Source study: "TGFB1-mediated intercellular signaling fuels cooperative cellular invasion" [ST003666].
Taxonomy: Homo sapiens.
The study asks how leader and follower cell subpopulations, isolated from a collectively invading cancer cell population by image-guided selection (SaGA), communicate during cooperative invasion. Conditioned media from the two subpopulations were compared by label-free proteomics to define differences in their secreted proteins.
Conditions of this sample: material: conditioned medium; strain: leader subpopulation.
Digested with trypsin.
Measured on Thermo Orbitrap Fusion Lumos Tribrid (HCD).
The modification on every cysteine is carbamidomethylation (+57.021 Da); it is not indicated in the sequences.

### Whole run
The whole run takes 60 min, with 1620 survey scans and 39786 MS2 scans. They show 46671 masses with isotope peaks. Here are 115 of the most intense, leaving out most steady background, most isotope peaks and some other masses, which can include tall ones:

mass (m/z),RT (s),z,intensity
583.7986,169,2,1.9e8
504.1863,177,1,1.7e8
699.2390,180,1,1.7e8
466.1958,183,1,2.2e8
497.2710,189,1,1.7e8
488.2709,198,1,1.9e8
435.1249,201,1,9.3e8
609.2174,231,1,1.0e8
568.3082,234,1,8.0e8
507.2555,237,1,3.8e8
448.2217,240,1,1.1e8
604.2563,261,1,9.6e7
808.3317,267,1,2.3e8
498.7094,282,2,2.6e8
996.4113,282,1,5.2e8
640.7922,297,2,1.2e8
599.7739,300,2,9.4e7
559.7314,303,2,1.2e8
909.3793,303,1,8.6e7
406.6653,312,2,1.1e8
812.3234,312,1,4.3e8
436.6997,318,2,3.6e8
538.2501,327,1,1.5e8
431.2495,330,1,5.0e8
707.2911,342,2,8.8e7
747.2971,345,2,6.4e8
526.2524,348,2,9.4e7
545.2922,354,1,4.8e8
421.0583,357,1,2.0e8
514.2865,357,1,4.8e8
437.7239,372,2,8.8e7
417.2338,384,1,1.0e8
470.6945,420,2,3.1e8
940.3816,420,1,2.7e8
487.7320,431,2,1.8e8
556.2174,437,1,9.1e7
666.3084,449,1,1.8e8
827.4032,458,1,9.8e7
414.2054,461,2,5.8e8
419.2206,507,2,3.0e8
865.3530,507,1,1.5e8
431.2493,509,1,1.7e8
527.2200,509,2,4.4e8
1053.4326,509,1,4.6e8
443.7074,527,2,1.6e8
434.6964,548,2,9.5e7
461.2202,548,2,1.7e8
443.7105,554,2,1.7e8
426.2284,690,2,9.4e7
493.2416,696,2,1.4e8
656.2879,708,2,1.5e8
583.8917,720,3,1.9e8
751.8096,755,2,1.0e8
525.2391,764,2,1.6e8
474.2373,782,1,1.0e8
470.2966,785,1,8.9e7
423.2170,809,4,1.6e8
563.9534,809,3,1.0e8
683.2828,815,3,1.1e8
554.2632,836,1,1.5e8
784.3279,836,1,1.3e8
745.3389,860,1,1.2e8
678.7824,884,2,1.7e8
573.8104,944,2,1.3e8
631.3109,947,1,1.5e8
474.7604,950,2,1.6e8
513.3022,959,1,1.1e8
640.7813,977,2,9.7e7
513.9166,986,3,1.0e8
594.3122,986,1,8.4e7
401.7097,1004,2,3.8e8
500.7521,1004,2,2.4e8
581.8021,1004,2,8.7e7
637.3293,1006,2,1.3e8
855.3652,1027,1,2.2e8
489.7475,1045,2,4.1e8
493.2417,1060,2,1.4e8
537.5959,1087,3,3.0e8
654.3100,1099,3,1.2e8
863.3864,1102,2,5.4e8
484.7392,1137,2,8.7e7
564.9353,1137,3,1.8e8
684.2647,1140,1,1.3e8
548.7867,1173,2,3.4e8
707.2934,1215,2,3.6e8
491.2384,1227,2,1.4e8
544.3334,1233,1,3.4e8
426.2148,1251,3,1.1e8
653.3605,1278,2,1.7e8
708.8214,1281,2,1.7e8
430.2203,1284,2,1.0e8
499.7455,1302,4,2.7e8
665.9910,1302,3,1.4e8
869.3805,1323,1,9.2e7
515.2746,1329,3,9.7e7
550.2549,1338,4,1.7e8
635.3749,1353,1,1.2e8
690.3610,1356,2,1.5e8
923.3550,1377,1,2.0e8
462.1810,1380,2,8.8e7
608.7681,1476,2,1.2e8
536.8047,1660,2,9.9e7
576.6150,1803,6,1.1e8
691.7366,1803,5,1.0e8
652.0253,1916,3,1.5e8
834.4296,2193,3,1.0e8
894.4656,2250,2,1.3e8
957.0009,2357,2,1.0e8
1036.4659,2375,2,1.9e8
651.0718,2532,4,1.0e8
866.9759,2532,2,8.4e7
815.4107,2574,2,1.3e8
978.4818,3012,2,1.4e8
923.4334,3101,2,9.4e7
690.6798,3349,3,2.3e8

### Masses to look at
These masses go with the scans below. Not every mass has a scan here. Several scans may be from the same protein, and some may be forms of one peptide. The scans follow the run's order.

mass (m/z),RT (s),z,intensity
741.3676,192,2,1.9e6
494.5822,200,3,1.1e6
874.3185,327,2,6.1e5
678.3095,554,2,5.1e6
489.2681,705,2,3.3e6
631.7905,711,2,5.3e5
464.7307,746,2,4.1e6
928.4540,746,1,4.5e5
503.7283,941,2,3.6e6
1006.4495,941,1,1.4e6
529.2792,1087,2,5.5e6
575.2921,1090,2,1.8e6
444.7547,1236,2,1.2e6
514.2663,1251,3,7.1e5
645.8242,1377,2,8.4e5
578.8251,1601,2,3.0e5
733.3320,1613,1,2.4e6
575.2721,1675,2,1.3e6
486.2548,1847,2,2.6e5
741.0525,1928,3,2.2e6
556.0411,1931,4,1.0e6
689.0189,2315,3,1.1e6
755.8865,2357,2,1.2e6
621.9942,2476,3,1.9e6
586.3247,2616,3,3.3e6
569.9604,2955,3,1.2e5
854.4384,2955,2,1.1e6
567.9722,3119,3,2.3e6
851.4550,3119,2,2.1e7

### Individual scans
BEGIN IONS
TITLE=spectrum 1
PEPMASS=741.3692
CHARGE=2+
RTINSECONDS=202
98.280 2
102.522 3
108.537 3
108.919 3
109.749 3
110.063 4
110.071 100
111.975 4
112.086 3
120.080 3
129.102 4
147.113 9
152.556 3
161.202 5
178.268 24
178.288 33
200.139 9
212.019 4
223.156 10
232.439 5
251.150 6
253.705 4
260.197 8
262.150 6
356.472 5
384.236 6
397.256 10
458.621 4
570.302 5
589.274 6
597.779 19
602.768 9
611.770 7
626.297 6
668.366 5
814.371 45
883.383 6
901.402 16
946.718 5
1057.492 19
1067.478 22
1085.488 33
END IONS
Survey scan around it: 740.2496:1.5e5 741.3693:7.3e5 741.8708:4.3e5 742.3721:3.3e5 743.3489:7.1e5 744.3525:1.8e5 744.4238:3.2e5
Match: NLRGEEDSPSHIK
Reliability: confident
Protein: Stanniocalcin-1 (STC1, P52823)
Annotation: 147.113 (y1), 260.197 (y2), 397.256 (y3), 668.366 (y6), 384.236 (b3), 570.302 (b5), 814.371 (b7), 901.402 (b8), 1085.488 (b10), 611.770 (b11^2), 129.102 (y1-18), 883.383 (b8-18), 1067.478 (b10-18), 602.768 (b11-18^2), 200.139 (a2), 1057.492 (a10), 223.156 (HI-28 internal), 251.150 (HI internal), 110.071 (immonium H), 112.086 (immonium R-17)

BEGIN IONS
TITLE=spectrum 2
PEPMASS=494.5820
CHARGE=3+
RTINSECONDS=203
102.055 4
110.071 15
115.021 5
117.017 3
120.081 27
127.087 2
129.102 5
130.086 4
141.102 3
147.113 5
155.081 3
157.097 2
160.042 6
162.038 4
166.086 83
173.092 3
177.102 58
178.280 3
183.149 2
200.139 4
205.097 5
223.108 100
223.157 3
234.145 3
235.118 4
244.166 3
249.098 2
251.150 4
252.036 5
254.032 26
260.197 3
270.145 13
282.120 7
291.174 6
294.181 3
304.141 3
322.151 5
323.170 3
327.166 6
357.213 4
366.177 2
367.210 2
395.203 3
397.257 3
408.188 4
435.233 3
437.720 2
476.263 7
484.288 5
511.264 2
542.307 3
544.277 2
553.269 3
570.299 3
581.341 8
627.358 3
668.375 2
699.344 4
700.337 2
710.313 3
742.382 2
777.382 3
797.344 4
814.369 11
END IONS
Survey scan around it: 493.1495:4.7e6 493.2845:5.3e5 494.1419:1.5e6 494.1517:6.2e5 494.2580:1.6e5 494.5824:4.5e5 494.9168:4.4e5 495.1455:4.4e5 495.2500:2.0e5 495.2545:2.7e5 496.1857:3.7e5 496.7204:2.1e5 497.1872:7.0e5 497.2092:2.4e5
Same neutral mass as scan 1, at another charge and at about the same time. The peaks in common include that scan's b5, b7, y1, y2, y3 and y6.
Match: NLRGEEDSPSHIK
Reliability: confident
Protein: Stanniocalcin-1 (STC1, P52823)
Annotation: 147.113 (y1), 260.197 (y2), 397.257 (y3), 484.288 (y4), 581.341 (y5), 291.174 (y5^2), 668.375 (y6), 570.299 (b5), 699.344 (b6), 814.369 (b7), 129.102 (y1-18), 130.086 (y1-17), 367.210 (b3-17), 553.269 (b5-17), 797.344 (b7-17), 200.139 (a2), 542.307 (a5), 102.055 (immonium E), 110.071 (immonium H)

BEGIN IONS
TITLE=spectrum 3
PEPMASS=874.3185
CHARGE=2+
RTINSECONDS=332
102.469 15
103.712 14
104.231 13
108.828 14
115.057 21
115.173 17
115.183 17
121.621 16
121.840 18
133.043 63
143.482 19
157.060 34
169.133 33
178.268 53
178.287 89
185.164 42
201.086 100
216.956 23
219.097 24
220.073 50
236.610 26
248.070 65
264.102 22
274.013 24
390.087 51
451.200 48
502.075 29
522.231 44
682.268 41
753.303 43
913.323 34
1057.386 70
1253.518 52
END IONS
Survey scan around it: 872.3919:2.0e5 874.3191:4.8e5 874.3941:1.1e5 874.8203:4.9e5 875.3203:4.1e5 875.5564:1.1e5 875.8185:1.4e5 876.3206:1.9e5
Match: CSCSPVGSCACAGSCK
Reliability: confident
Protein: Metallothionein-1X (MT1X, P80297)
Annotation: 451.200 (y4), 522.231 (y5), 682.268 (y6), 753.303 (y7), 913.323 (y8), 1057.386 (y10), 1253.518 (y12), 248.070 (b2), 390.087 (b3-18), 133.043 (a1), 220.073 (a2)

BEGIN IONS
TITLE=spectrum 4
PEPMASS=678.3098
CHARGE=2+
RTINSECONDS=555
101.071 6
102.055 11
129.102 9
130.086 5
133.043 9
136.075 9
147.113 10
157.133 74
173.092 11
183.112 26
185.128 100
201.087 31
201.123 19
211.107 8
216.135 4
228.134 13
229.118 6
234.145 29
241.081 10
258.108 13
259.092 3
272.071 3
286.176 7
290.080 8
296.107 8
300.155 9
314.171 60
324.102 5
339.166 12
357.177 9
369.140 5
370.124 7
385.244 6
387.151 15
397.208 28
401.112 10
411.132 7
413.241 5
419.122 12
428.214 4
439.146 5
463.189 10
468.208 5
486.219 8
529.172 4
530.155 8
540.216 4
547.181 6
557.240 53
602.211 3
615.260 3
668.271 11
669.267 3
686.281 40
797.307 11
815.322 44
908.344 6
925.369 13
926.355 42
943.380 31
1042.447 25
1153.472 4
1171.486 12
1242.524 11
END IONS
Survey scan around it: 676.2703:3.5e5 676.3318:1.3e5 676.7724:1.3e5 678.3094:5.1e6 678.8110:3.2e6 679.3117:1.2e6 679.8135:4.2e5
Match: IAEVQEECYSK
Reliability: confident
Protein: Stanniocalcin-1 (STC1, P52823)
Annotation: 147.113 (y1), 234.145 (y2), 397.208 (y3), 557.240 (y4), 686.281 (y5), 815.322 (y6), 943.380 (y7), 1042.447 (y8), 1171.486 (y9), 1242.524 (y10), 185.128 (b2), 314.171 (b3), 413.241 (b4), 129.102 (y1-18), 130.086 (y1-17), 216.135 (y2-18), 540.216 (y4-17), 668.271 (y5-18), 797.307 (y6-18), 925.369 (y7-18), 926.355 (y7-17), 463.189 (y7-18^2), 1153.472 (y9-18), 157.133 (a2), 286.176 (a3), 385.244 (a4), 173.092 (AE-28 internal), 201.087 (AE internal), 201.123 (EV-28 internal), 211.107 (EV-18 internal), 228.134 (VQ internal), 229.118 (EV internal), 241.081 (EE-18 internal), 258.108 (QE internal), 259.092 (EE internal), 272.071 (EC-18 internal), 290.080 (EC internal), 296.107 (CY-28 internal), 300.155 (AEV internal), 324.102 (CY internal), 339.166 (EVQ-18 internal), 357.177 (EVQ internal), 369.140 (QEE-18 internal), 387.151 (QEE internal), 401.112 (EEC-18 internal), 411.132 (CYS internal), 419.122 (EEC internal), 428.214 (AEVQ internal), 486.219 (EVQE internal), 547.181 (QEEC internal), 101.071 (immonium Q), 102.055 (immonium E), 133.043 (immonium C(cam)), 136.075 (immonium Y)

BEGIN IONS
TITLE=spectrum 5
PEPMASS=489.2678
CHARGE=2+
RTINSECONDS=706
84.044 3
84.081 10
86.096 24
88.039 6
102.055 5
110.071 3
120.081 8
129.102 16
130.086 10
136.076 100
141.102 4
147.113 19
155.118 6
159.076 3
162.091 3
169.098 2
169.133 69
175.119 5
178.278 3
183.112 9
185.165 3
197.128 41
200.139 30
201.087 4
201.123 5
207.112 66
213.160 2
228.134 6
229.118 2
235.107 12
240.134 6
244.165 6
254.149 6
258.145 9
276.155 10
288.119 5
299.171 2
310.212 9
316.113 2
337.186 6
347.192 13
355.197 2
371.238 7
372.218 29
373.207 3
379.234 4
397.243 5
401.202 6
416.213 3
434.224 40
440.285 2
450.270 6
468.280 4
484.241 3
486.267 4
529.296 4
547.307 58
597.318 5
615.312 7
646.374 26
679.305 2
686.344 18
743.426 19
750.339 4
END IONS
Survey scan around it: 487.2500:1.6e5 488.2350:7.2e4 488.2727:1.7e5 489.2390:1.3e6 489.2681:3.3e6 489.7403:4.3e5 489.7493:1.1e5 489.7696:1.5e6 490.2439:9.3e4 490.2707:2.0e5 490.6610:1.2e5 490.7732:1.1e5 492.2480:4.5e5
Match: YAPVISAEK
Reliability: confident
Protein: Tubulin alpha-1B chain (TUBA1B, P68363) (or a close relative)
Annotation: 147.113 (y1), 276.155 (y2), 347.192 (y3), 434.224 (y4), 547.307 (y5), 646.374 (y6), 743.426 (y7), 372.218 (y7^2), 235.107 (b2), 129.102 (y1-18), 130.086 (y1-17), 258.145 (y2-18), 416.213 (y4-18), 529.296 (y5-18), 207.112 (a2), 141.102 (AP-28 internal), 159.076 (SA internal), 169.098 (AP internal), 169.133 (PV-28 internal), 183.112 (IS-18 internal), 185.165 (VI-28 internal), 197.128 (PV internal), 201.087 (AE internal), 201.123 (IS internal), 213.160 (VI internal), 288.119 (SAE internal), 310.212 (PVI internal), 397.243 (PVIS internal), 401.202 (ISAE internal), 468.280 (PVISA internal), 84.044 (immonium E-18), 84.081 (immonium K-17), 86.096 (immonium L/I), 102.055 (immonium E), 136.076 (immonium Y)

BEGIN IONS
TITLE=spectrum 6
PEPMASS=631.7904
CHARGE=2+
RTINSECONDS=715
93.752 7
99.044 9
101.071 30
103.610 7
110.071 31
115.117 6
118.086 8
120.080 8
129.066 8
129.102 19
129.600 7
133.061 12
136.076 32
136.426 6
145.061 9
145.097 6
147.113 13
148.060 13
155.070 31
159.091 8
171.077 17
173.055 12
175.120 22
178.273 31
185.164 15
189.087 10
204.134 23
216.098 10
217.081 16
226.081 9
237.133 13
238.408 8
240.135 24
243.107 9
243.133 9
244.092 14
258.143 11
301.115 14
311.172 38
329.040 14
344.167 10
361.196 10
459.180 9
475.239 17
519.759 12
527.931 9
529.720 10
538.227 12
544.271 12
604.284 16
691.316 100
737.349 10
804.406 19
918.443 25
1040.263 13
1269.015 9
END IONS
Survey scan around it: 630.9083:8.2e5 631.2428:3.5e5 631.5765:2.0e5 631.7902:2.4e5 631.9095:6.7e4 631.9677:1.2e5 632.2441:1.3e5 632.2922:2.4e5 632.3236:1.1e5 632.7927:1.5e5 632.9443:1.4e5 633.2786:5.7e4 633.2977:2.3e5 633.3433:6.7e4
Match: TDQNISENWR
Reliability: confident
Protein: Low molecular weight phosphotyrosine protein phosphatase (ACP1, P24666)
Annotation: 175.120 (y1), 361.196 (y2), 475.239 (y3), 604.284 (y4), 691.316 (y5), 804.406 (y6), 918.443 (y7), 217.081 (b2), 459.180 (b4), 344.167 (y2-17), 189.087 (a2), 101.071 (immonium Q), 159.091 (immonium W)

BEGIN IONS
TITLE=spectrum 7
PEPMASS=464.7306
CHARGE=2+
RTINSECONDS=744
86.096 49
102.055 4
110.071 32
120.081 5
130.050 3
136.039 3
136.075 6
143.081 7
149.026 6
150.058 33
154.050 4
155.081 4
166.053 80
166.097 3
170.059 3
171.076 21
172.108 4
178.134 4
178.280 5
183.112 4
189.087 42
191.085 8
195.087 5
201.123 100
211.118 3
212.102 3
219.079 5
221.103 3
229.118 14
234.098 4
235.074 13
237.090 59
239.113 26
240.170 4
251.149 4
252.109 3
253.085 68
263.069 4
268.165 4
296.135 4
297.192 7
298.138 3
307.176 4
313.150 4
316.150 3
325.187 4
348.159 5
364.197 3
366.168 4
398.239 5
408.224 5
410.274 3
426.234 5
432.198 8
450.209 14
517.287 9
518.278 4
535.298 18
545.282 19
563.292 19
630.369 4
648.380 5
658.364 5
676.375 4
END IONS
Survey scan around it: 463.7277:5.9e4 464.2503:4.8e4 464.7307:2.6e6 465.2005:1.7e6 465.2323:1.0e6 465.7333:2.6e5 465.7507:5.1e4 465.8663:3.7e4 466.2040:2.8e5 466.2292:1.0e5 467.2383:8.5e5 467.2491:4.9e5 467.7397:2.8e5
Match: HTGPGILSM(ox)
Reliability: fairly confident
Other possibilities: HTGPGLLSM(ox) [doubtful]
Protein: Peptidyl-prolyl cis-trans isomerase A (PPIA, P62937) (or a close relative)
Annotation under the best match: 166.053 (y1), 253.085 (y2), 366.168 (y3), 239.113 (b2), 296.135 (b3), 450.209 (b5), 563.292 (b6), 676.375 (b7), 102.055 (y1-64), 189.087 (y2-64), 235.074 (y2-18), 348.159 (y3-18), 221.103 (b2-18), 432.198 (b5-18), 545.282 (b6-18), 658.364 (b7-18), 211.118 (a2), 535.298 (a6), 648.380 (a7), 155.081 (GP internal), 183.112 (LS-18 internal), 201.123 (LS internal), 212.102 (GPG internal), 268.165 (PGI internal), 313.150 (TGPG internal), 325.187 (GPGI internal), 86.096 (immonium L/I), 110.071 (immonium H)

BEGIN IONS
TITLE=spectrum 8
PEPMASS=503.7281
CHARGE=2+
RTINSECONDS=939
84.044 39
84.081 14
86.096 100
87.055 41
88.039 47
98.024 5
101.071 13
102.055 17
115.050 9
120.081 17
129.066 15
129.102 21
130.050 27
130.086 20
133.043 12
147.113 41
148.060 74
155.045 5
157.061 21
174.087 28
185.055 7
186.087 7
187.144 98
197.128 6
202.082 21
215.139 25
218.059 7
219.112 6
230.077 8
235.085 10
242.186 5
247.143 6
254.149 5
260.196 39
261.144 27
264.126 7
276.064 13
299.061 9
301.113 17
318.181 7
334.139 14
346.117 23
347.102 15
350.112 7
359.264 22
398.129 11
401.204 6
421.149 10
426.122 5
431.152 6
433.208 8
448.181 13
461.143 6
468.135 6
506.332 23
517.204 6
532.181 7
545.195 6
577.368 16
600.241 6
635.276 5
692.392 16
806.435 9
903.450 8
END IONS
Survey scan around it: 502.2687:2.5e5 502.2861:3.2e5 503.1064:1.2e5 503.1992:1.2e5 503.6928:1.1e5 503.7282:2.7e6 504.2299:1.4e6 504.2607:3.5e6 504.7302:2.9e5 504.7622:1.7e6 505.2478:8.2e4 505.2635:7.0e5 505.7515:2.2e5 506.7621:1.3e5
Match: TIADCGQLE
Reliability: confident
Protein: Peptidyl-prolyl cis-trans isomerase A (PPIA, P62937)
Annotation: 148.060 (y1), 261.144 (y2), 215.139 (b2), 401.204 (b4), 130.050 (y1-18), 197.128 (b2-18), 600.241 (b6-18), 187.144 (a2), 346.117 (CGQ internal), 347.102 (ADC internal), 461.143 (DCGQ internal), 84.044 (immonium E-18), 86.096 (immonium L/I), 88.039 (immonium D), 101.071 (immonium Q), 102.055 (immonium E), 133.043 (immonium C(cam))

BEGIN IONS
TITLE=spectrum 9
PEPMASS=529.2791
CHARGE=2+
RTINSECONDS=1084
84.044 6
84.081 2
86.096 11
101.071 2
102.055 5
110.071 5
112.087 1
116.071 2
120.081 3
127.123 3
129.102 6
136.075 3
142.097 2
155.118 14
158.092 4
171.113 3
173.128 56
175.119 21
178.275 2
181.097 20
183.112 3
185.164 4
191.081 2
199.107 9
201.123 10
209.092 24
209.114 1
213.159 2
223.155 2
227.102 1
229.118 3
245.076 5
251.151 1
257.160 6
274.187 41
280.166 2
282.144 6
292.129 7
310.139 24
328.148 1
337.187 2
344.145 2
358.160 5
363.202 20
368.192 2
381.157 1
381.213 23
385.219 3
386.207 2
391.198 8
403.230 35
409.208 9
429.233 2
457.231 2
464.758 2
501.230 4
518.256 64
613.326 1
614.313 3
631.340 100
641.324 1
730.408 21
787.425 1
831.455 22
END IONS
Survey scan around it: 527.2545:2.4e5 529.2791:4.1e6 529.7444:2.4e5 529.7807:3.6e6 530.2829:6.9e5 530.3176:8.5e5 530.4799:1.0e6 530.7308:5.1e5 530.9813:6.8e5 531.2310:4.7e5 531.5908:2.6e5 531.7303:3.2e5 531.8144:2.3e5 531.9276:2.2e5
Match: EPTVIDEVR
Reliability: confident
Protein: Tubulin alpha-1B chain (TUBA1B, P68363) (or a close relative)
Annotation: 175.119 (y1), 274.187 (y2), 403.230 (y3), 518.256 (y4), 631.340 (y5), 730.408 (y6), 831.455 (y7), 464.758 (y8^2), 227.102 (b2), 328.148 (b3), 158.092 (y1-17), 257.160 (y2-17), 385.219 (y3-18), 386.207 (y3-17), 501.230 (y4-17), 613.326 (y5-18), 614.313 (y5-17), 209.092 (b2-18), 310.139 (b3-18), 409.208 (b4-18), 102.055 (a1), 199.107 (a2), 173.128 (TV-28 internal), 183.112 (TV-18 internal), 185.164 (VI-28 internal), 201.123 (TV internal), 213.159 (VI internal), 229.118 (ID internal), 245.076 (DE internal), 344.145 (DEV internal), 358.160 (IDE internal), 429.233 (TVID internal), 457.231 (VIDE internal), 84.044 (immonium E-18), 86.096 (immonium L/I), 112.087 (immonium R-17)

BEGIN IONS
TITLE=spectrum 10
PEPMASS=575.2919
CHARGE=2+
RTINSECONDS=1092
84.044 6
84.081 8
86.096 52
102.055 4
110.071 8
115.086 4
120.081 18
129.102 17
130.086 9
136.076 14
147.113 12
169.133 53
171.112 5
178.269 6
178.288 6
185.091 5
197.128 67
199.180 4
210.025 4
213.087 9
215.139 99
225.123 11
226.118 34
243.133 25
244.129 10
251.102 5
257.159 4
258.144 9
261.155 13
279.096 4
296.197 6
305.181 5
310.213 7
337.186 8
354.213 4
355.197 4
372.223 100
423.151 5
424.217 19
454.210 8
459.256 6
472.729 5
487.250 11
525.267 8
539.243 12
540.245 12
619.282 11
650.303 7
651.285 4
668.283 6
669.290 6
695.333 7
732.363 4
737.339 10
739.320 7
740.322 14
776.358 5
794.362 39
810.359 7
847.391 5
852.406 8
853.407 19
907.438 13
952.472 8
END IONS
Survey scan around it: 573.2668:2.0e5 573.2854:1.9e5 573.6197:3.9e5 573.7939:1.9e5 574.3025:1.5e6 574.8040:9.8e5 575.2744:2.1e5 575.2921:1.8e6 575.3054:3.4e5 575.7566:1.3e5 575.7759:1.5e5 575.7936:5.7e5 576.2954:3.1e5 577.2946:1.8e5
Match: ELLGSYDPQK
Reliability: confident
Protein: Low molecular weight phosphotyrosine protein phosphatase (ACP1, P24666)
Annotation: 147.113 (y1), 372.223 (y3), 487.250 (y4), 650.303 (y5), 737.339 (y6), 794.362 (y7), 907.438 (y8), 243.133 (b2), 129.102 (y1-18), 130.086 (y1-17), 257.159 (y2-18), 258.144 (y2-17), 354.213 (y3-18), 355.197 (y3-17), 776.358 (y7-18), 225.123 (b2-18), 102.055 (a1), 215.139 (a2), 171.112 (LG internal), 185.091 (DP-28 internal), 213.087 (DP internal), 226.118 (PQ internal), 251.102 (SY internal), 279.096 (YD internal), 423.151 (GSYD internal), 84.044 (immonium E-18), 84.081 (immonium K-17), 86.096 (immonium L/I), 136.076 (immonium Y)

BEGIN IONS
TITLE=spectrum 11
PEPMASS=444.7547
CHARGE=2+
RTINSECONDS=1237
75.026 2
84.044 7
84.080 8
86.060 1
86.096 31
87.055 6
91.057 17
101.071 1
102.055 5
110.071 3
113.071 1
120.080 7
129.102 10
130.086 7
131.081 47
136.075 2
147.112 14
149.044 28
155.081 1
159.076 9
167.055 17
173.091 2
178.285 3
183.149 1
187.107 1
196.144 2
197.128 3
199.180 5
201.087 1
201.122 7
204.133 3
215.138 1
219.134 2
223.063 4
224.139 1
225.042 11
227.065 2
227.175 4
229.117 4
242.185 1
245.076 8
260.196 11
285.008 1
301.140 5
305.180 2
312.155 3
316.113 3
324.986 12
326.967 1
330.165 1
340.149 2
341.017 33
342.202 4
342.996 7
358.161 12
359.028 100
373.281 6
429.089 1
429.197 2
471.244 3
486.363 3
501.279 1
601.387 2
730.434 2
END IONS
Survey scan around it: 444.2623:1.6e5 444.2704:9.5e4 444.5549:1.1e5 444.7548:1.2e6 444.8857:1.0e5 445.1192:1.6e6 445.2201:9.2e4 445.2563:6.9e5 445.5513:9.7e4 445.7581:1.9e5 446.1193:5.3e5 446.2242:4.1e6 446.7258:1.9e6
Match: SAEDILLK
Reliability: fairly confident
Protein: Laminin subunit beta-1 (LAMB1, P07942)
Annotation: 147.112 (y1), 260.196 (y2), 373.281 (y3), 486.363 (y4), 601.387 (y5), 730.434 (y6), 159.076 (b2), 129.102 (y1-18), 130.086 (y1-17), 242.185 (y2-18), 131.081 (a2), 316.113 (AED internal), 340.149 (EDI-18 internal), 342.202 (DIL internal), 358.161 (EDI internal), 429.197 (AEDI internal), 471.244 (EDIL internal), 84.044 (immonium E-18), 84.080 (immonium K-17), 86.096 (immonium L/I), 102.055 (immonium E)

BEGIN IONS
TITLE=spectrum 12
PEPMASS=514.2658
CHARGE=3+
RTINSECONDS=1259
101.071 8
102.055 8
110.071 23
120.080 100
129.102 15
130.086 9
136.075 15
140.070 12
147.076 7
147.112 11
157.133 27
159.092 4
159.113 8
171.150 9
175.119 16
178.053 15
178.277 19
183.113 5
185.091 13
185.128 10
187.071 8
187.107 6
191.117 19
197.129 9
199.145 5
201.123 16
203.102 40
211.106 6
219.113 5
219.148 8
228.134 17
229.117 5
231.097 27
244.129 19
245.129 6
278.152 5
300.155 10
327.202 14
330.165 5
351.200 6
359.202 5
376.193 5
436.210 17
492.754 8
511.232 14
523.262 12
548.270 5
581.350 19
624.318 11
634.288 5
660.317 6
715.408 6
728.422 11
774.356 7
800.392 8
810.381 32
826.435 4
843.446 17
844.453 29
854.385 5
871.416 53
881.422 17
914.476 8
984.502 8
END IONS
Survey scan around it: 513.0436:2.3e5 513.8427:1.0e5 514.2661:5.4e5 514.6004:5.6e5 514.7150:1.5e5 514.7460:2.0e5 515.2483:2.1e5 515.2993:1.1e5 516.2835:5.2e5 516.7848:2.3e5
Match: TEVVQLPNHFSNR
Reliability: confident
Protein: Stanniocalcin-1 (STC1, P52823)
Annotation: 175.119 (y1), 376.193 (y3), 523.262 (y4), 660.317 (y5), 774.356 (y6), 871.416 (y7), 436.210 (y7^2), 984.502 (y8), 492.754 (y8^2), 231.097 (b2), 330.165 (b3), 854.385 (y7-17), 548.270 (y9-17^2), 203.102 (a2), 327.202 (VVQ internal), 101.071 (immonium Q), 102.055 (immonium E), 110.071 (immonium H), 120.080 (immonium F)

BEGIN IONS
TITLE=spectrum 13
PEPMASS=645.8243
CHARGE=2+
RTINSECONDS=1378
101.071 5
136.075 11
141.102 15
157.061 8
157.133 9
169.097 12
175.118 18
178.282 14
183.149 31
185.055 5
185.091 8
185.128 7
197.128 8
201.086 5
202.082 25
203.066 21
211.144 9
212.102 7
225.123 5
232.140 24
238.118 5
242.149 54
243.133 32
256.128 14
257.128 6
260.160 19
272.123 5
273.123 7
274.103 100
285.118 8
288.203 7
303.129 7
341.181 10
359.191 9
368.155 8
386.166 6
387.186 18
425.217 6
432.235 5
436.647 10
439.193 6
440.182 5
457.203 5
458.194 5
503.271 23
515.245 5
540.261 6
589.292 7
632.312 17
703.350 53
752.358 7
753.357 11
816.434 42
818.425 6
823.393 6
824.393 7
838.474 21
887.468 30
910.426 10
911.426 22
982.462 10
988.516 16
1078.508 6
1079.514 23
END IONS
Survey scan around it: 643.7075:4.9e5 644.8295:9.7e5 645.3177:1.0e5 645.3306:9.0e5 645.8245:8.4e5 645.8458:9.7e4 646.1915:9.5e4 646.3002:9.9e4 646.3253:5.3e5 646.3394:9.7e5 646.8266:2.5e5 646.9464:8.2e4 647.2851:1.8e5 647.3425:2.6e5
Match: SNTTAIAEAWAR
Reliability: confident
Protein: Tubulin alpha-1B chain (TUBA1B, P68363) (or a close relative)
Annotation: 175.118 (y1), 432.235 (y3), 503.271 (y4), 632.312 (y5), 703.350 (y6), 816.434 (y7), 887.468 (y8), 988.516 (y9), 202.082 (b2), 303.129 (b3), 185.055 (b2-17), 285.118 (b3-18), 386.166 (b4-18), 457.203 (b5-18), 272.123 (AEA internal)

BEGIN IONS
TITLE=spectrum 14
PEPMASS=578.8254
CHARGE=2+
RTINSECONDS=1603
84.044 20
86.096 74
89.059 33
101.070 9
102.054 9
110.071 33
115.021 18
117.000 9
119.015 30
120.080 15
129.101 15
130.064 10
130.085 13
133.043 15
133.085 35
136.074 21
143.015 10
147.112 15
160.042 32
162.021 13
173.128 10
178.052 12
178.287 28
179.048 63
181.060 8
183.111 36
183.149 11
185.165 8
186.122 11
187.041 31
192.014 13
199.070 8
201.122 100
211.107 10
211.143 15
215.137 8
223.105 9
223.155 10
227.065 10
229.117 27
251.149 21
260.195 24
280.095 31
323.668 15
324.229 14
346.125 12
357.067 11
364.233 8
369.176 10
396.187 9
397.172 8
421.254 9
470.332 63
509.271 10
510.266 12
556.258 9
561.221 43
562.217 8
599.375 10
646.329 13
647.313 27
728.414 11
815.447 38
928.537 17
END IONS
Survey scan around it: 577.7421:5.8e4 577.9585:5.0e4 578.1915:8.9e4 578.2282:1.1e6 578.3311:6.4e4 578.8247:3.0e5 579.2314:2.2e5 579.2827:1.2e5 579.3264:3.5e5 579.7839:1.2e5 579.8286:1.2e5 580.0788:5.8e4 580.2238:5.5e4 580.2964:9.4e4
Match: EVLSEEPILK
Reliability: confident
Protein: eIF5-mimic protein 2 (BZW1, Q7L1Q6)
Annotation: 147.112 (y1), 260.195 (y2), 470.332 (y4), 599.375 (y5), 728.414 (y6), 815.447 (y7), 928.537 (y8), 229.117 (b2), 129.101 (y1-18), 130.085 (y1-17), 211.107 (b2-18), 102.054 (a1), 201.122 (a2), 324.229 (PIL internal), 346.125 (SEE internal), 84.044 (immonium E-18), 86.096 (immonium L/I)

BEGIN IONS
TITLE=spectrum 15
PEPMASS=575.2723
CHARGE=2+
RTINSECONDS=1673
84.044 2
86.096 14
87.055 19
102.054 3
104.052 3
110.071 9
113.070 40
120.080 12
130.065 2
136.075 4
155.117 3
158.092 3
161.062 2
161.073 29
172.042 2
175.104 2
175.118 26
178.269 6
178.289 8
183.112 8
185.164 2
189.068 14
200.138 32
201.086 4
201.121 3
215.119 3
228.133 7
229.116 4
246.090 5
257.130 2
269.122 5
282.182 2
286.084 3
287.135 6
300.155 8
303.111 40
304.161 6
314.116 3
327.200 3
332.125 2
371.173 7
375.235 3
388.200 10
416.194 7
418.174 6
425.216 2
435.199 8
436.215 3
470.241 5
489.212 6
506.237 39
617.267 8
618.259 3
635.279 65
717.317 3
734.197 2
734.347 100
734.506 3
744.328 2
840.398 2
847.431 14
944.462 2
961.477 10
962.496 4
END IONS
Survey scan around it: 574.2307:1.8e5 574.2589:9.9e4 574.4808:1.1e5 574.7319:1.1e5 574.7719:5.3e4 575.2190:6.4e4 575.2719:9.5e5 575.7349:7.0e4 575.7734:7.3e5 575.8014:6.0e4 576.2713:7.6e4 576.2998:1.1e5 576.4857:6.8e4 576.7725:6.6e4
Match: GMNIVEAMER
Reliability: confident
Protein: Peptidyl-prolyl cis-trans isomerase A (PPIA, P62937)
Annotation: 175.118 (y1), 304.161 (y2), 435.199 (y3), 506.237 (y4), 635.279 (y5), 734.347 (y6), 847.431 (y7), 961.477 (y8), 189.068 (b2), 303.111 (b3), 416.194 (b4), 158.092 (y1-17), 287.135 (y2-17), 418.174 (y3-17), 489.212 (y4-17), 617.267 (y5-18), 618.259 (y5-17), 717.317 (y6-17), 286.084 (b3-17), 161.073 (a2), 388.200 (a4), 200.138 (NI-28 internal), 201.086 (EA internal), 201.121 (VE-28 internal), 228.133 (NI internal), 229.116 (VE internal), 246.090 (MN internal), 300.155 (VEA internal), 314.116 (EAM-18 internal), 327.200 (NIV internal), 332.125 (EAM internal), 84.044 (immonium E-18), 86.096 (immonium L/I), 87.055 (immonium N), 102.054 (immonium E), 104.052 (immonium M)

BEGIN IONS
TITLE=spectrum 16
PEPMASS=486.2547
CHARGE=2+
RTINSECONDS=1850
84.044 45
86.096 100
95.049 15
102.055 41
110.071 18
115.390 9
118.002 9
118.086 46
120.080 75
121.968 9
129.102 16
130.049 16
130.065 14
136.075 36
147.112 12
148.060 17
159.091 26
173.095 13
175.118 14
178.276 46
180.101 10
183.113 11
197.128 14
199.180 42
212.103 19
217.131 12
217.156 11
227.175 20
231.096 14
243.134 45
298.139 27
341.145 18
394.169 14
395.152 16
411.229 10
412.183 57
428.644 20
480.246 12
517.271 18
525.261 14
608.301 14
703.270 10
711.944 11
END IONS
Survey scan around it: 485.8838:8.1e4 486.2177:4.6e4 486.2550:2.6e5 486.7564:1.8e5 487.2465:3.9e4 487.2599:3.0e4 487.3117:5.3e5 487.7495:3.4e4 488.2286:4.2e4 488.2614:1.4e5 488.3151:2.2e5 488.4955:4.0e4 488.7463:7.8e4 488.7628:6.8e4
Match: NPEAITEVV
Reliability: confident
Protein: Stanniocalcin-1 (STC1, P52823)
Annotation: 118.086 (y1), 217.156 (y2), 212.103 (b2), 341.145 (b3), 412.183 (b4), 525.261 (b5), 394.169 (b4-18), 395.152 (b4-17), 608.301 (b6-18), 298.139 (PEA internal), 84.044 (immonium E-18), 86.096 (immonium L/I), 102.055 (immonium E)

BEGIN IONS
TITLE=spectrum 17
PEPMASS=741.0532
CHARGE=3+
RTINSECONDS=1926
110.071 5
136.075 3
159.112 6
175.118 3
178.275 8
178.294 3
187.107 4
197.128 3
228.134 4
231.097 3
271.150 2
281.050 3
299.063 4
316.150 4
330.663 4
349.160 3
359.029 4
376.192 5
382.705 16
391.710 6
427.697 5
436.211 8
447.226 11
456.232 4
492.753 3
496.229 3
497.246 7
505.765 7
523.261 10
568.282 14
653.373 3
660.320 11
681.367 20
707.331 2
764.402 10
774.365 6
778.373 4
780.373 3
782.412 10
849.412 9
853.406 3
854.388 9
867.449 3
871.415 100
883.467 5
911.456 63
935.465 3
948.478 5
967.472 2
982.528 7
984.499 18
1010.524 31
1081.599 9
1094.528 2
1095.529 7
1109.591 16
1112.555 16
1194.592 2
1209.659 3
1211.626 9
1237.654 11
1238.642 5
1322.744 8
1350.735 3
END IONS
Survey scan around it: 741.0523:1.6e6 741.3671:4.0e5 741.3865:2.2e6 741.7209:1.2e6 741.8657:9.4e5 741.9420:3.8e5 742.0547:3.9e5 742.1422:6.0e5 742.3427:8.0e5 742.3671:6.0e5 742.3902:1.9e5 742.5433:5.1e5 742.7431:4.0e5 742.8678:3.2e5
Relative to scan 12, the neutral mass is about 680.36 Da heavier. The peaks in common include scan 12's y3, y4, y5, y6, y7, y7^2, y8 and y8^2. Moved by the same mass: scan 12's b2 to 911.456 (b8 here), b3 to 1010.524 (b9 here).
Match: RNPEAITEVVQLPNHFSNR
Reliability: confident
Protein: Stanniocalcin-1 (STC1, P52823)
Annotation: 175.118 (y1), 376.192 (y3), 523.261 (y4), 660.320 (y5), 330.663 (y5^2), 774.365 (y6), 871.415 (y7), 436.211 (y7^2), 984.499 (y8), 492.753 (y8^2), 1112.555 (y9), 1211.626 (y10), 271.150 (b2), 497.246 (b4), 568.282 (b5), 681.367 (b6), 782.412 (b7), 391.710 (b7^2), 911.456 (b8), 456.232 (b8^2), 1010.524 (b9), 505.765 (b9^2), 1109.591 (b10), 1237.654 (b11), 1350.735 (b12), 853.406 (y7-18), 854.388 (y7-17), 427.697 (y7-17^2), 967.472 (y8-17), 1095.529 (y9-17), 1194.592 (y10-17), 764.402 (b7-18), 382.705 (b7-18^2), 447.226 (b8-18^2), 653.373 (a6), 883.467 (a8), 982.528 (a9), 1081.599 (a10), 1209.659 (a11), 1322.744 (a12), 228.134 (VQ internal), 231.097 (TE internal), 349.160 (PNH internal), 496.229 (PNHF internal), 110.071 (immonium H)

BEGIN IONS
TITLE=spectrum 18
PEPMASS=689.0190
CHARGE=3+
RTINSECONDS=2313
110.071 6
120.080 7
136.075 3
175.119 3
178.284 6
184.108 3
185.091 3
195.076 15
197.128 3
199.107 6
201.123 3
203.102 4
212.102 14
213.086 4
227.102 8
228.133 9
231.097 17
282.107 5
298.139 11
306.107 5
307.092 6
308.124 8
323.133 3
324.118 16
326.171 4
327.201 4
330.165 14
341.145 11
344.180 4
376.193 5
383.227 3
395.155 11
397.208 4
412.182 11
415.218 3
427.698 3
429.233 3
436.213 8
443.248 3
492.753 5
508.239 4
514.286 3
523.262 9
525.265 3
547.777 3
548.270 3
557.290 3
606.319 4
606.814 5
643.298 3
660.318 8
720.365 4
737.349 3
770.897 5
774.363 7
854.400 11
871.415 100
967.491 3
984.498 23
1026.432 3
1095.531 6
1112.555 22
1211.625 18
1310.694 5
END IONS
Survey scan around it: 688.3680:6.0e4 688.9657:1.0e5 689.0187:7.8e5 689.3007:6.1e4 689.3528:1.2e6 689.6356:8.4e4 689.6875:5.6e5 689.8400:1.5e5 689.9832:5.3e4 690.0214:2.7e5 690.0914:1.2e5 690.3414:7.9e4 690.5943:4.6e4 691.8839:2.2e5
Compared with scan 17, this peptide measures about 156.10 Da lighter. Recurring here: that scan's y5, y6, y7, y7^2, y8, y8^2, y9 and y10. Shifted by that mass: scan 17's b4 to 341.145 (b3 here), b5 to 412.182 (b4 here), b6 to 525.265 (b5 here).
Match: NPEAITEVVQLPNHFSNR
Reliability: confident
Protein: Stanniocalcin-1 (STC1, P52823)
Annotation: 175.119 (y1), 376.193 (y3), 523.262 (y4), 660.318 (y5), 774.363 (y6), 871.415 (y7), 436.213 (y7^2), 984.498 (y8), 492.753 (y8^2), 1112.555 (y9), 1211.625 (y10), 606.319 (y10^2), 1310.694 (y11), 720.365 (y12^2), 770.897 (y13^2), 212.102 (b2), 341.145 (b3), 412.182 (b4), 525.265 (b5), 643.298 (y5-17), 427.698 (y7-17^2), 1095.531 (y9-17), 547.777 (y9-18^2), 548.270 (y9-17^2), 195.076 (b2-17), 323.133 (b3-18), 324.118 (b3-17), 395.155 (b4-17), 508.239 (b5-17), 737.349 (b7-18), 184.108 (a2), 199.107 (PE-28 internal), 203.102 (TE-28 internal), 213.086 (TE-18 internal), 227.102 (PE internal), 228.133 (VQ internal), 231.097 (TE internal), 298.139 (PEA internal), 326.171 (ITE-18 internal), 327.201 (VVQ internal), 330.165 (TEV internal), 344.180 (ITE internal), 415.218 (EAIT internal), 429.233 (TEVV internal), 443.248 (ITEV internal), 110.071 (immonium H), 120.080 (immonium F)

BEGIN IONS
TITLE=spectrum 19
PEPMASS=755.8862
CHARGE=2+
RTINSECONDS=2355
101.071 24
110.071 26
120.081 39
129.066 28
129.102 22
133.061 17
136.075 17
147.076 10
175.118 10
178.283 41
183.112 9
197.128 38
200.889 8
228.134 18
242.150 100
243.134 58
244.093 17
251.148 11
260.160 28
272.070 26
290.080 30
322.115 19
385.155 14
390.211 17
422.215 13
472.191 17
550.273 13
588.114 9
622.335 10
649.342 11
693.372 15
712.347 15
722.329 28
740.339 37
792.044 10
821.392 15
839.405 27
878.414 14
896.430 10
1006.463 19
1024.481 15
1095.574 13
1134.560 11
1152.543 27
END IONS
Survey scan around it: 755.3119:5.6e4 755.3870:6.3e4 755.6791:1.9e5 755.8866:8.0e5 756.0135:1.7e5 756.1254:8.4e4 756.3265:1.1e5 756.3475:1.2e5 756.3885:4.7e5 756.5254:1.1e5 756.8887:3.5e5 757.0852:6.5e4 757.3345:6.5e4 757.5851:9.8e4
Match: ECISIHVGQAGVQI
Reliability: confident
Protein: Tubulin alpha-1B chain (TUBA1B, P68363) (or a close relative)
Annotation: 260.160 (y2), 290.080 (b2), 740.339 (b6), 839.405 (b7), 896.430 (b8), 1024.481 (b9), 1152.543 (b11), 242.150 (y2-18), 243.134 (y2-17), 272.070 (b2-18), 385.155 (b3-18), 472.191 (b4-18), 722.329 (b6-18), 821.392 (b7-18), 878.414 (b8-18), 712.347 (a6), 129.066 (AG internal), 228.134 (VQ internal), 251.148 (IH internal), 422.215 (HVGQ internal), 101.071 (immonium Q), 110.071 (immonium H)

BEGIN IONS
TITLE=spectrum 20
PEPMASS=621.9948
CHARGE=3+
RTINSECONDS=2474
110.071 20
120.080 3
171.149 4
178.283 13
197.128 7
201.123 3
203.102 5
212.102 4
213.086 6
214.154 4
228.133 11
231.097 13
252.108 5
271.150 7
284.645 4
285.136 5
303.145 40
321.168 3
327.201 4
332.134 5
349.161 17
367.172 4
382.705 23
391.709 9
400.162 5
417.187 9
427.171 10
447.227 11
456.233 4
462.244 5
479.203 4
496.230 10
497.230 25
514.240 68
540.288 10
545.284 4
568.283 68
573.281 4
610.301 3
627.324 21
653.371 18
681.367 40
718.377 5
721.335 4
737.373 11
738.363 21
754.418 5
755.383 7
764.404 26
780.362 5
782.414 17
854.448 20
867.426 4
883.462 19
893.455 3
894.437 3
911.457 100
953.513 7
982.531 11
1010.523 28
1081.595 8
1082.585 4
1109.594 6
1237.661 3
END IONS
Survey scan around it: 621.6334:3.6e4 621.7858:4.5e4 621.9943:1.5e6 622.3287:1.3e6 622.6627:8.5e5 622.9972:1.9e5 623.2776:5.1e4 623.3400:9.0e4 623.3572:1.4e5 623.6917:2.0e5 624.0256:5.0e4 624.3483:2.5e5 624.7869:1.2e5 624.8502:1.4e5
Relative to scan 17, this peptide measures about 357.18 Da lighter. The peaks in common include that scan's b6, b7, b7^2, b8, b8^2, b9, b10 and b11. Shifted by that mass: that scan's y5 to 303.145 (y2 here), y6 to 417.187 (y3 here), y7 to 514.240 (y4 here), y8 to 627.324 (y5 here), y9 to 755.383 (y6 here).
Match: RNPEAITEVVQLPNHF
Reliability: confident
Protein: Stanniocalcin-1 (STC1, P52823)
Annotation: 303.145 (y2), 417.187 (y3), 514.240 (y4), 627.324 (y5), 755.383 (y6), 854.448 (y7), 953.513 (y8), 271.150 (b2), 568.283 (b5), 284.645 (b5^2), 681.367 (b6), 782.414 (b7), 391.709 (b7^2), 911.457 (b8), 456.233 (b8^2), 1010.523 (b9), 1109.594 (b10), 1237.661 (b11), 285.136 (y2-18), 400.162 (y3-17), 496.230 (y4-18), 610.301 (y5-17), 738.363 (y6-17), 764.404 (b7-18), 382.705 (b7-18^2), 893.455 (b8-18), 894.437 (b8-17), 447.227 (b8-18^2), 540.288 (a5), 653.371 (a6), 754.418 (a7), 883.462 (a8), 982.531 (a9), 1081.595 (a10), 203.102 (TE-28 internal), 212.102 (NP internal), 213.086 (TE-18 internal), 228.133 (VQ internal), 231.097 (TE internal), 252.108 (NH internal), 327.201 (VVQ internal), 349.161 (PNH internal), 462.244 (LPNH internal), 110.071 (immonium H), 120.080 (immonium F)

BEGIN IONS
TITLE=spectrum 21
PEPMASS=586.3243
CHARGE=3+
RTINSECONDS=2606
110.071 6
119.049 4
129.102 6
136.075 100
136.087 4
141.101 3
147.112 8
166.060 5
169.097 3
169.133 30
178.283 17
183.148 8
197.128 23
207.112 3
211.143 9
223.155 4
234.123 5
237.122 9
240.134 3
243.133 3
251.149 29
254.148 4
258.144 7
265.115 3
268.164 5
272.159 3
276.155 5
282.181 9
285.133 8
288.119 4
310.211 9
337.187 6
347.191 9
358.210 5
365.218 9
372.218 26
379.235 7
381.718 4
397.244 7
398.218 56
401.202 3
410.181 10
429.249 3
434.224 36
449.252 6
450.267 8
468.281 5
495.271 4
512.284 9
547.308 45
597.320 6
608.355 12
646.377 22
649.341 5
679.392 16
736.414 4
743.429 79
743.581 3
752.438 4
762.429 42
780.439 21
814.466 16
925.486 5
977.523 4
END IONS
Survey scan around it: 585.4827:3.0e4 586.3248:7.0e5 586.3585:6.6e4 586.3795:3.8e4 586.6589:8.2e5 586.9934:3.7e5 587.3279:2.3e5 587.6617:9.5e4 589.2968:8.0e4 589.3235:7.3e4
Compared with scan 5, this peptide measures about 779.43 Da heavier. The peaks in common include scan 5's y1, y2, y3, y4, y5, y6, y7 and y7^2.
Match: IHFPLATYAPVISAEK
Reliability: confident
Protein: Tubulin alpha-1B chain (TUBA1B, P68363) (or a close relative)
Annotation: 147.112 (y1), 276.155 (y2), 347.191 (y3), 434.224 (y4), 547.308 (y5), 646.377 (y6), 743.429 (y7), 372.218 (y7^2), 814.466 (y8), 977.523 (y9), 251.149 (b2), 398.218 (b3), 495.271 (b4), 608.355 (b5), 679.392 (b6), 780.439 (b7), 129.102 (y1-18), 258.144 (y2-18), 762.429 (b7-18), 381.718 (b7-18^2), 925.486 (b8-18), 223.155 (a2), 141.101 (AP-28 internal), 169.097 (AP internal), 169.133 (PV-28 internal), 183.148 (PL-28 internal), 197.128 (PV internal), 211.143 (PL internal), 254.148 (ISA-18 internal), 268.164 (APV internal), 272.159 (ISA internal), 282.181 (PLA internal), 285.133 (HF internal), 288.119 (SAE internal), 310.211 (PVI internal), 358.210 (FPL internal), 397.244 (PVIS internal), 401.202 (ISAE internal), 429.249 (FPLA internal), 468.281 (PVISA internal), 597.320 (PVISAE internal), 110.071 (immonium H), 136.075 (immonium Y)

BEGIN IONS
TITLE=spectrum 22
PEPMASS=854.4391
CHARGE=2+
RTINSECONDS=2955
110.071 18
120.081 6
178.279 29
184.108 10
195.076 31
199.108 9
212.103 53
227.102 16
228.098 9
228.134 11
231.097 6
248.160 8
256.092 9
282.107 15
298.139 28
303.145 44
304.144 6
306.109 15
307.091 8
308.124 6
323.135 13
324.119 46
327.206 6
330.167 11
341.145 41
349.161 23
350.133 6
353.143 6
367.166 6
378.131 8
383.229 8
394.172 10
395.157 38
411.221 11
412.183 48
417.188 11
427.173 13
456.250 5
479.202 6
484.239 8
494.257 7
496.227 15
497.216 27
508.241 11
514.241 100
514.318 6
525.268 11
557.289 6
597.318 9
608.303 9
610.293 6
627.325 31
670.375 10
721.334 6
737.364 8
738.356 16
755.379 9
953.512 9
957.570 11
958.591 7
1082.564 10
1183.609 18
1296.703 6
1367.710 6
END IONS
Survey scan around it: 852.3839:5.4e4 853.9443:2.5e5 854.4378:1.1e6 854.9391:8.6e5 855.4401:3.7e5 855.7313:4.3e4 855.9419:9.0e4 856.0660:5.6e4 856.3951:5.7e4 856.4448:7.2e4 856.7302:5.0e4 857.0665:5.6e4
Relative to scan 20, the neutral mass is about 156.10 Da lighter. Recurring here: that scan's y2, y3, y4, y5 and y6. Shifted by that mass: that scan's b5 to 412.183 (b4 here), b6 to 525.268 (b5 here).
Match: NPEAITEVVQLPNHF
Reliability: confident
Protein: Stanniocalcin-1 (STC1, P52823)
Annotation: 303.145 (y2), 417.188 (y3), 514.241 (y4), 627.325 (y5), 755.379 (y6), 1082.564 (y9), 1183.609 (y10), 1296.703 (y11), 212.103 (b2), 341.145 (b3), 412.183 (b4), 525.268 (b5), 496.227 (y4-18), 497.216 (y4-17), 610.293 (y5-17), 738.356 (y6-17), 195.076 (b2-17), 323.135 (b3-18), 324.119 (b3-17), 394.172 (b4-18), 395.157 (b4-17), 508.241 (b5-17), 608.303 (b6-18), 184.108 (a2), 199.108 (PE-28 internal), 227.102 (PE internal), 228.134 (VQ internal), 231.097 (TE internal), 298.139 (PEA internal), 330.167 (TEV internal), 349.161 (PNH internal), 411.221 (PEAI internal), 110.071 (immonium H), 120.081 (immonium F)

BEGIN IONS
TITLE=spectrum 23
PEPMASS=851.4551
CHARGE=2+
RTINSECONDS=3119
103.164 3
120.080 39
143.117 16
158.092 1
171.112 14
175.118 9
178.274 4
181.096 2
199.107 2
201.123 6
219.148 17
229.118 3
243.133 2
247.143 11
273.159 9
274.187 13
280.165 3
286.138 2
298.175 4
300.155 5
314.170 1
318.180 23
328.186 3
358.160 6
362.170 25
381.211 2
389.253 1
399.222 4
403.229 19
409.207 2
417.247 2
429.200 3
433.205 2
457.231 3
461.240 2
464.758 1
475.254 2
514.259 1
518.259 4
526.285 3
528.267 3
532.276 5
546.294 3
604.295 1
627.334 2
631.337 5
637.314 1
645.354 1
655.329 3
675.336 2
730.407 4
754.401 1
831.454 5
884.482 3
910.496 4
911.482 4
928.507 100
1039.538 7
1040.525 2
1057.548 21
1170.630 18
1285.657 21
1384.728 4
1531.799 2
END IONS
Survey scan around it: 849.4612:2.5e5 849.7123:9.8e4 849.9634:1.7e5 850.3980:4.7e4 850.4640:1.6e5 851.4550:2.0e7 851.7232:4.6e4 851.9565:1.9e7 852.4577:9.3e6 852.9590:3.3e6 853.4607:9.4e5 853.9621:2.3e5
Relative to scan 9, the neutral mass is about 644.35 Da heavier. The peaks in common include that scan's y1, y2, y3, y4, y5, y6, y7 and y8^2.
Match: AVFVDLEPTVIDEVR
Reliability: confident
Protein: Tubulin alpha-1B chain (TUBA1B, P68363) (or a close relative)
Annotation: 175.118 (y1), 274.187 (y2), 403.229 (y3), 518.259 (y4), 631.337 (y5), 730.407 (y6), 831.454 (y7), 928.507 (y8), 464.758 (y8^2), 1057.548 (y9), 1170.630 (y10), 1285.657 (y11), 1384.728 (y12), 1531.799 (y13), 171.112 (b2), 318.180 (b3), 417.247 (b4), 532.276 (b5), 645.354 (b6), 158.092 (y1-17), 910.496 (y8-18), 911.482 (y8-17), 1039.538 (y9-18), 1040.525 (y9-17), 514.259 (b5-18), 143.117 (a2), 389.253 (a4), 181.096 (PT-18 internal), 199.107 (PT internal), 201.123 (TV internal), 219.148 (VF-28 internal), 229.118 (DL internal), 243.133 (LE internal), 247.143 (VF internal), 280.165 (PTV-18 internal), 298.175 (PTV internal), 328.186 (VDL internal), 358.160 (DLE internal), 362.170 (FVD internal), 461.240 (VFVD internal), 475.254 (FVDL internal), 526.285 (PTVID internal), 655.329 (PTVIDE internal), 120.080 (immonium F)

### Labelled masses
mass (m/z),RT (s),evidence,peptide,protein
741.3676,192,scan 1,NLRGEEDSPSHIK,STC1
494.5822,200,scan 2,NLRGEEDSPSHIK,STC1
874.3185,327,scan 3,CSCSPVGSCACAGSCK,MT1X
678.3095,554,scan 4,IAEVQEECYSK,STC1
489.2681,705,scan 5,YAPVISAEK,TUBA1B (or a close relative)
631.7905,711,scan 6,TDQNISENWR,ACP1
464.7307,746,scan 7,HTGPGILSM(ox),PPIA (or a close relative)
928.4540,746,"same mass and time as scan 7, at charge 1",HTGPGILSM(ox),PPIA (or a close relative)
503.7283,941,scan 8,TIADCGQLE,PPIA
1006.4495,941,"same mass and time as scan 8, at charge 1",TIADCGQLE,PPIA
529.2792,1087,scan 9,EPTVIDEVR,TUBA1B (or a close relative)
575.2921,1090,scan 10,ELLGSYDPQK,ACP1
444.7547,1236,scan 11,SAEDILLK,LAMB1
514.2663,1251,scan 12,TEVVQLPNHFSNR,STC1
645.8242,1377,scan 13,SNTTAIAEAWAR,TUBA1B (or a close relative)
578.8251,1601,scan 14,EVLSEEPILK,BZW1
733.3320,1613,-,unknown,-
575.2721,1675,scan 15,GMNIVEAMER,PPIA
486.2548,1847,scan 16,NPEAITEVV,STC1
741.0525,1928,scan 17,RNPEAITEVVQLPNHFSNR,STC1
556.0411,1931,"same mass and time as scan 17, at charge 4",RNPEAITEVVQLPNHFSNR,STC1
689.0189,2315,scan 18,NPEAITEVVQLPNHFSNR,STC1
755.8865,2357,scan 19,ECISIHVGQAGVQI,TUBA1B (or a close relative)
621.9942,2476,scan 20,RNPEAITEVVQLPNHF,STC1
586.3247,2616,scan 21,IHFPLATYAPVISAEK,TUBA1B (or a close relative)
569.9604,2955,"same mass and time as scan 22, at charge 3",NPEAITEVVQLPNHF,STC1
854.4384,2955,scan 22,NPEAITEVVQLPNHF,STC1
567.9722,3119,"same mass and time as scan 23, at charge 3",AVFVDLEPTVIDEVR,TUBA1B (or a close relative)
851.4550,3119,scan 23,AVFVDLEPTVIDEVR,TUBA1B (or a close relative)

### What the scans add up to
- Scans 1, 2, 4, 12, 16, 17, 18, 20 and 22: 8 peptides of Stanniocalcin-1 (STC1, P52823). These scans cover residues 121-131, 140-158 and 228-240 of its 247 residues.
- Scans 5, 9, 13, 19, 21 and 23: 6 peptides of Tubulin alpha-1B chain (TUBA1B, P68363). These scans cover residues 3-16, 65-79, 265-280 and 379-390 of its 451 residues. Each could also come from a close relative.
- Scans 6 and 10: 2 peptides of Low molecular weight phosphotyrosine protein phosphatase (ACP1, P24666). These scans cover residues 32-41 and 115-124 of its 158 residues.
- Scans 7, 8 and 15: 3 peptides of Peptidyl-prolyl cis-trans isomerase A (PPIA, P62937). These scans cover residues 92-100, 135-144 and 157-165 of its 165 residues. 1 of the peptides could also come from a close relative.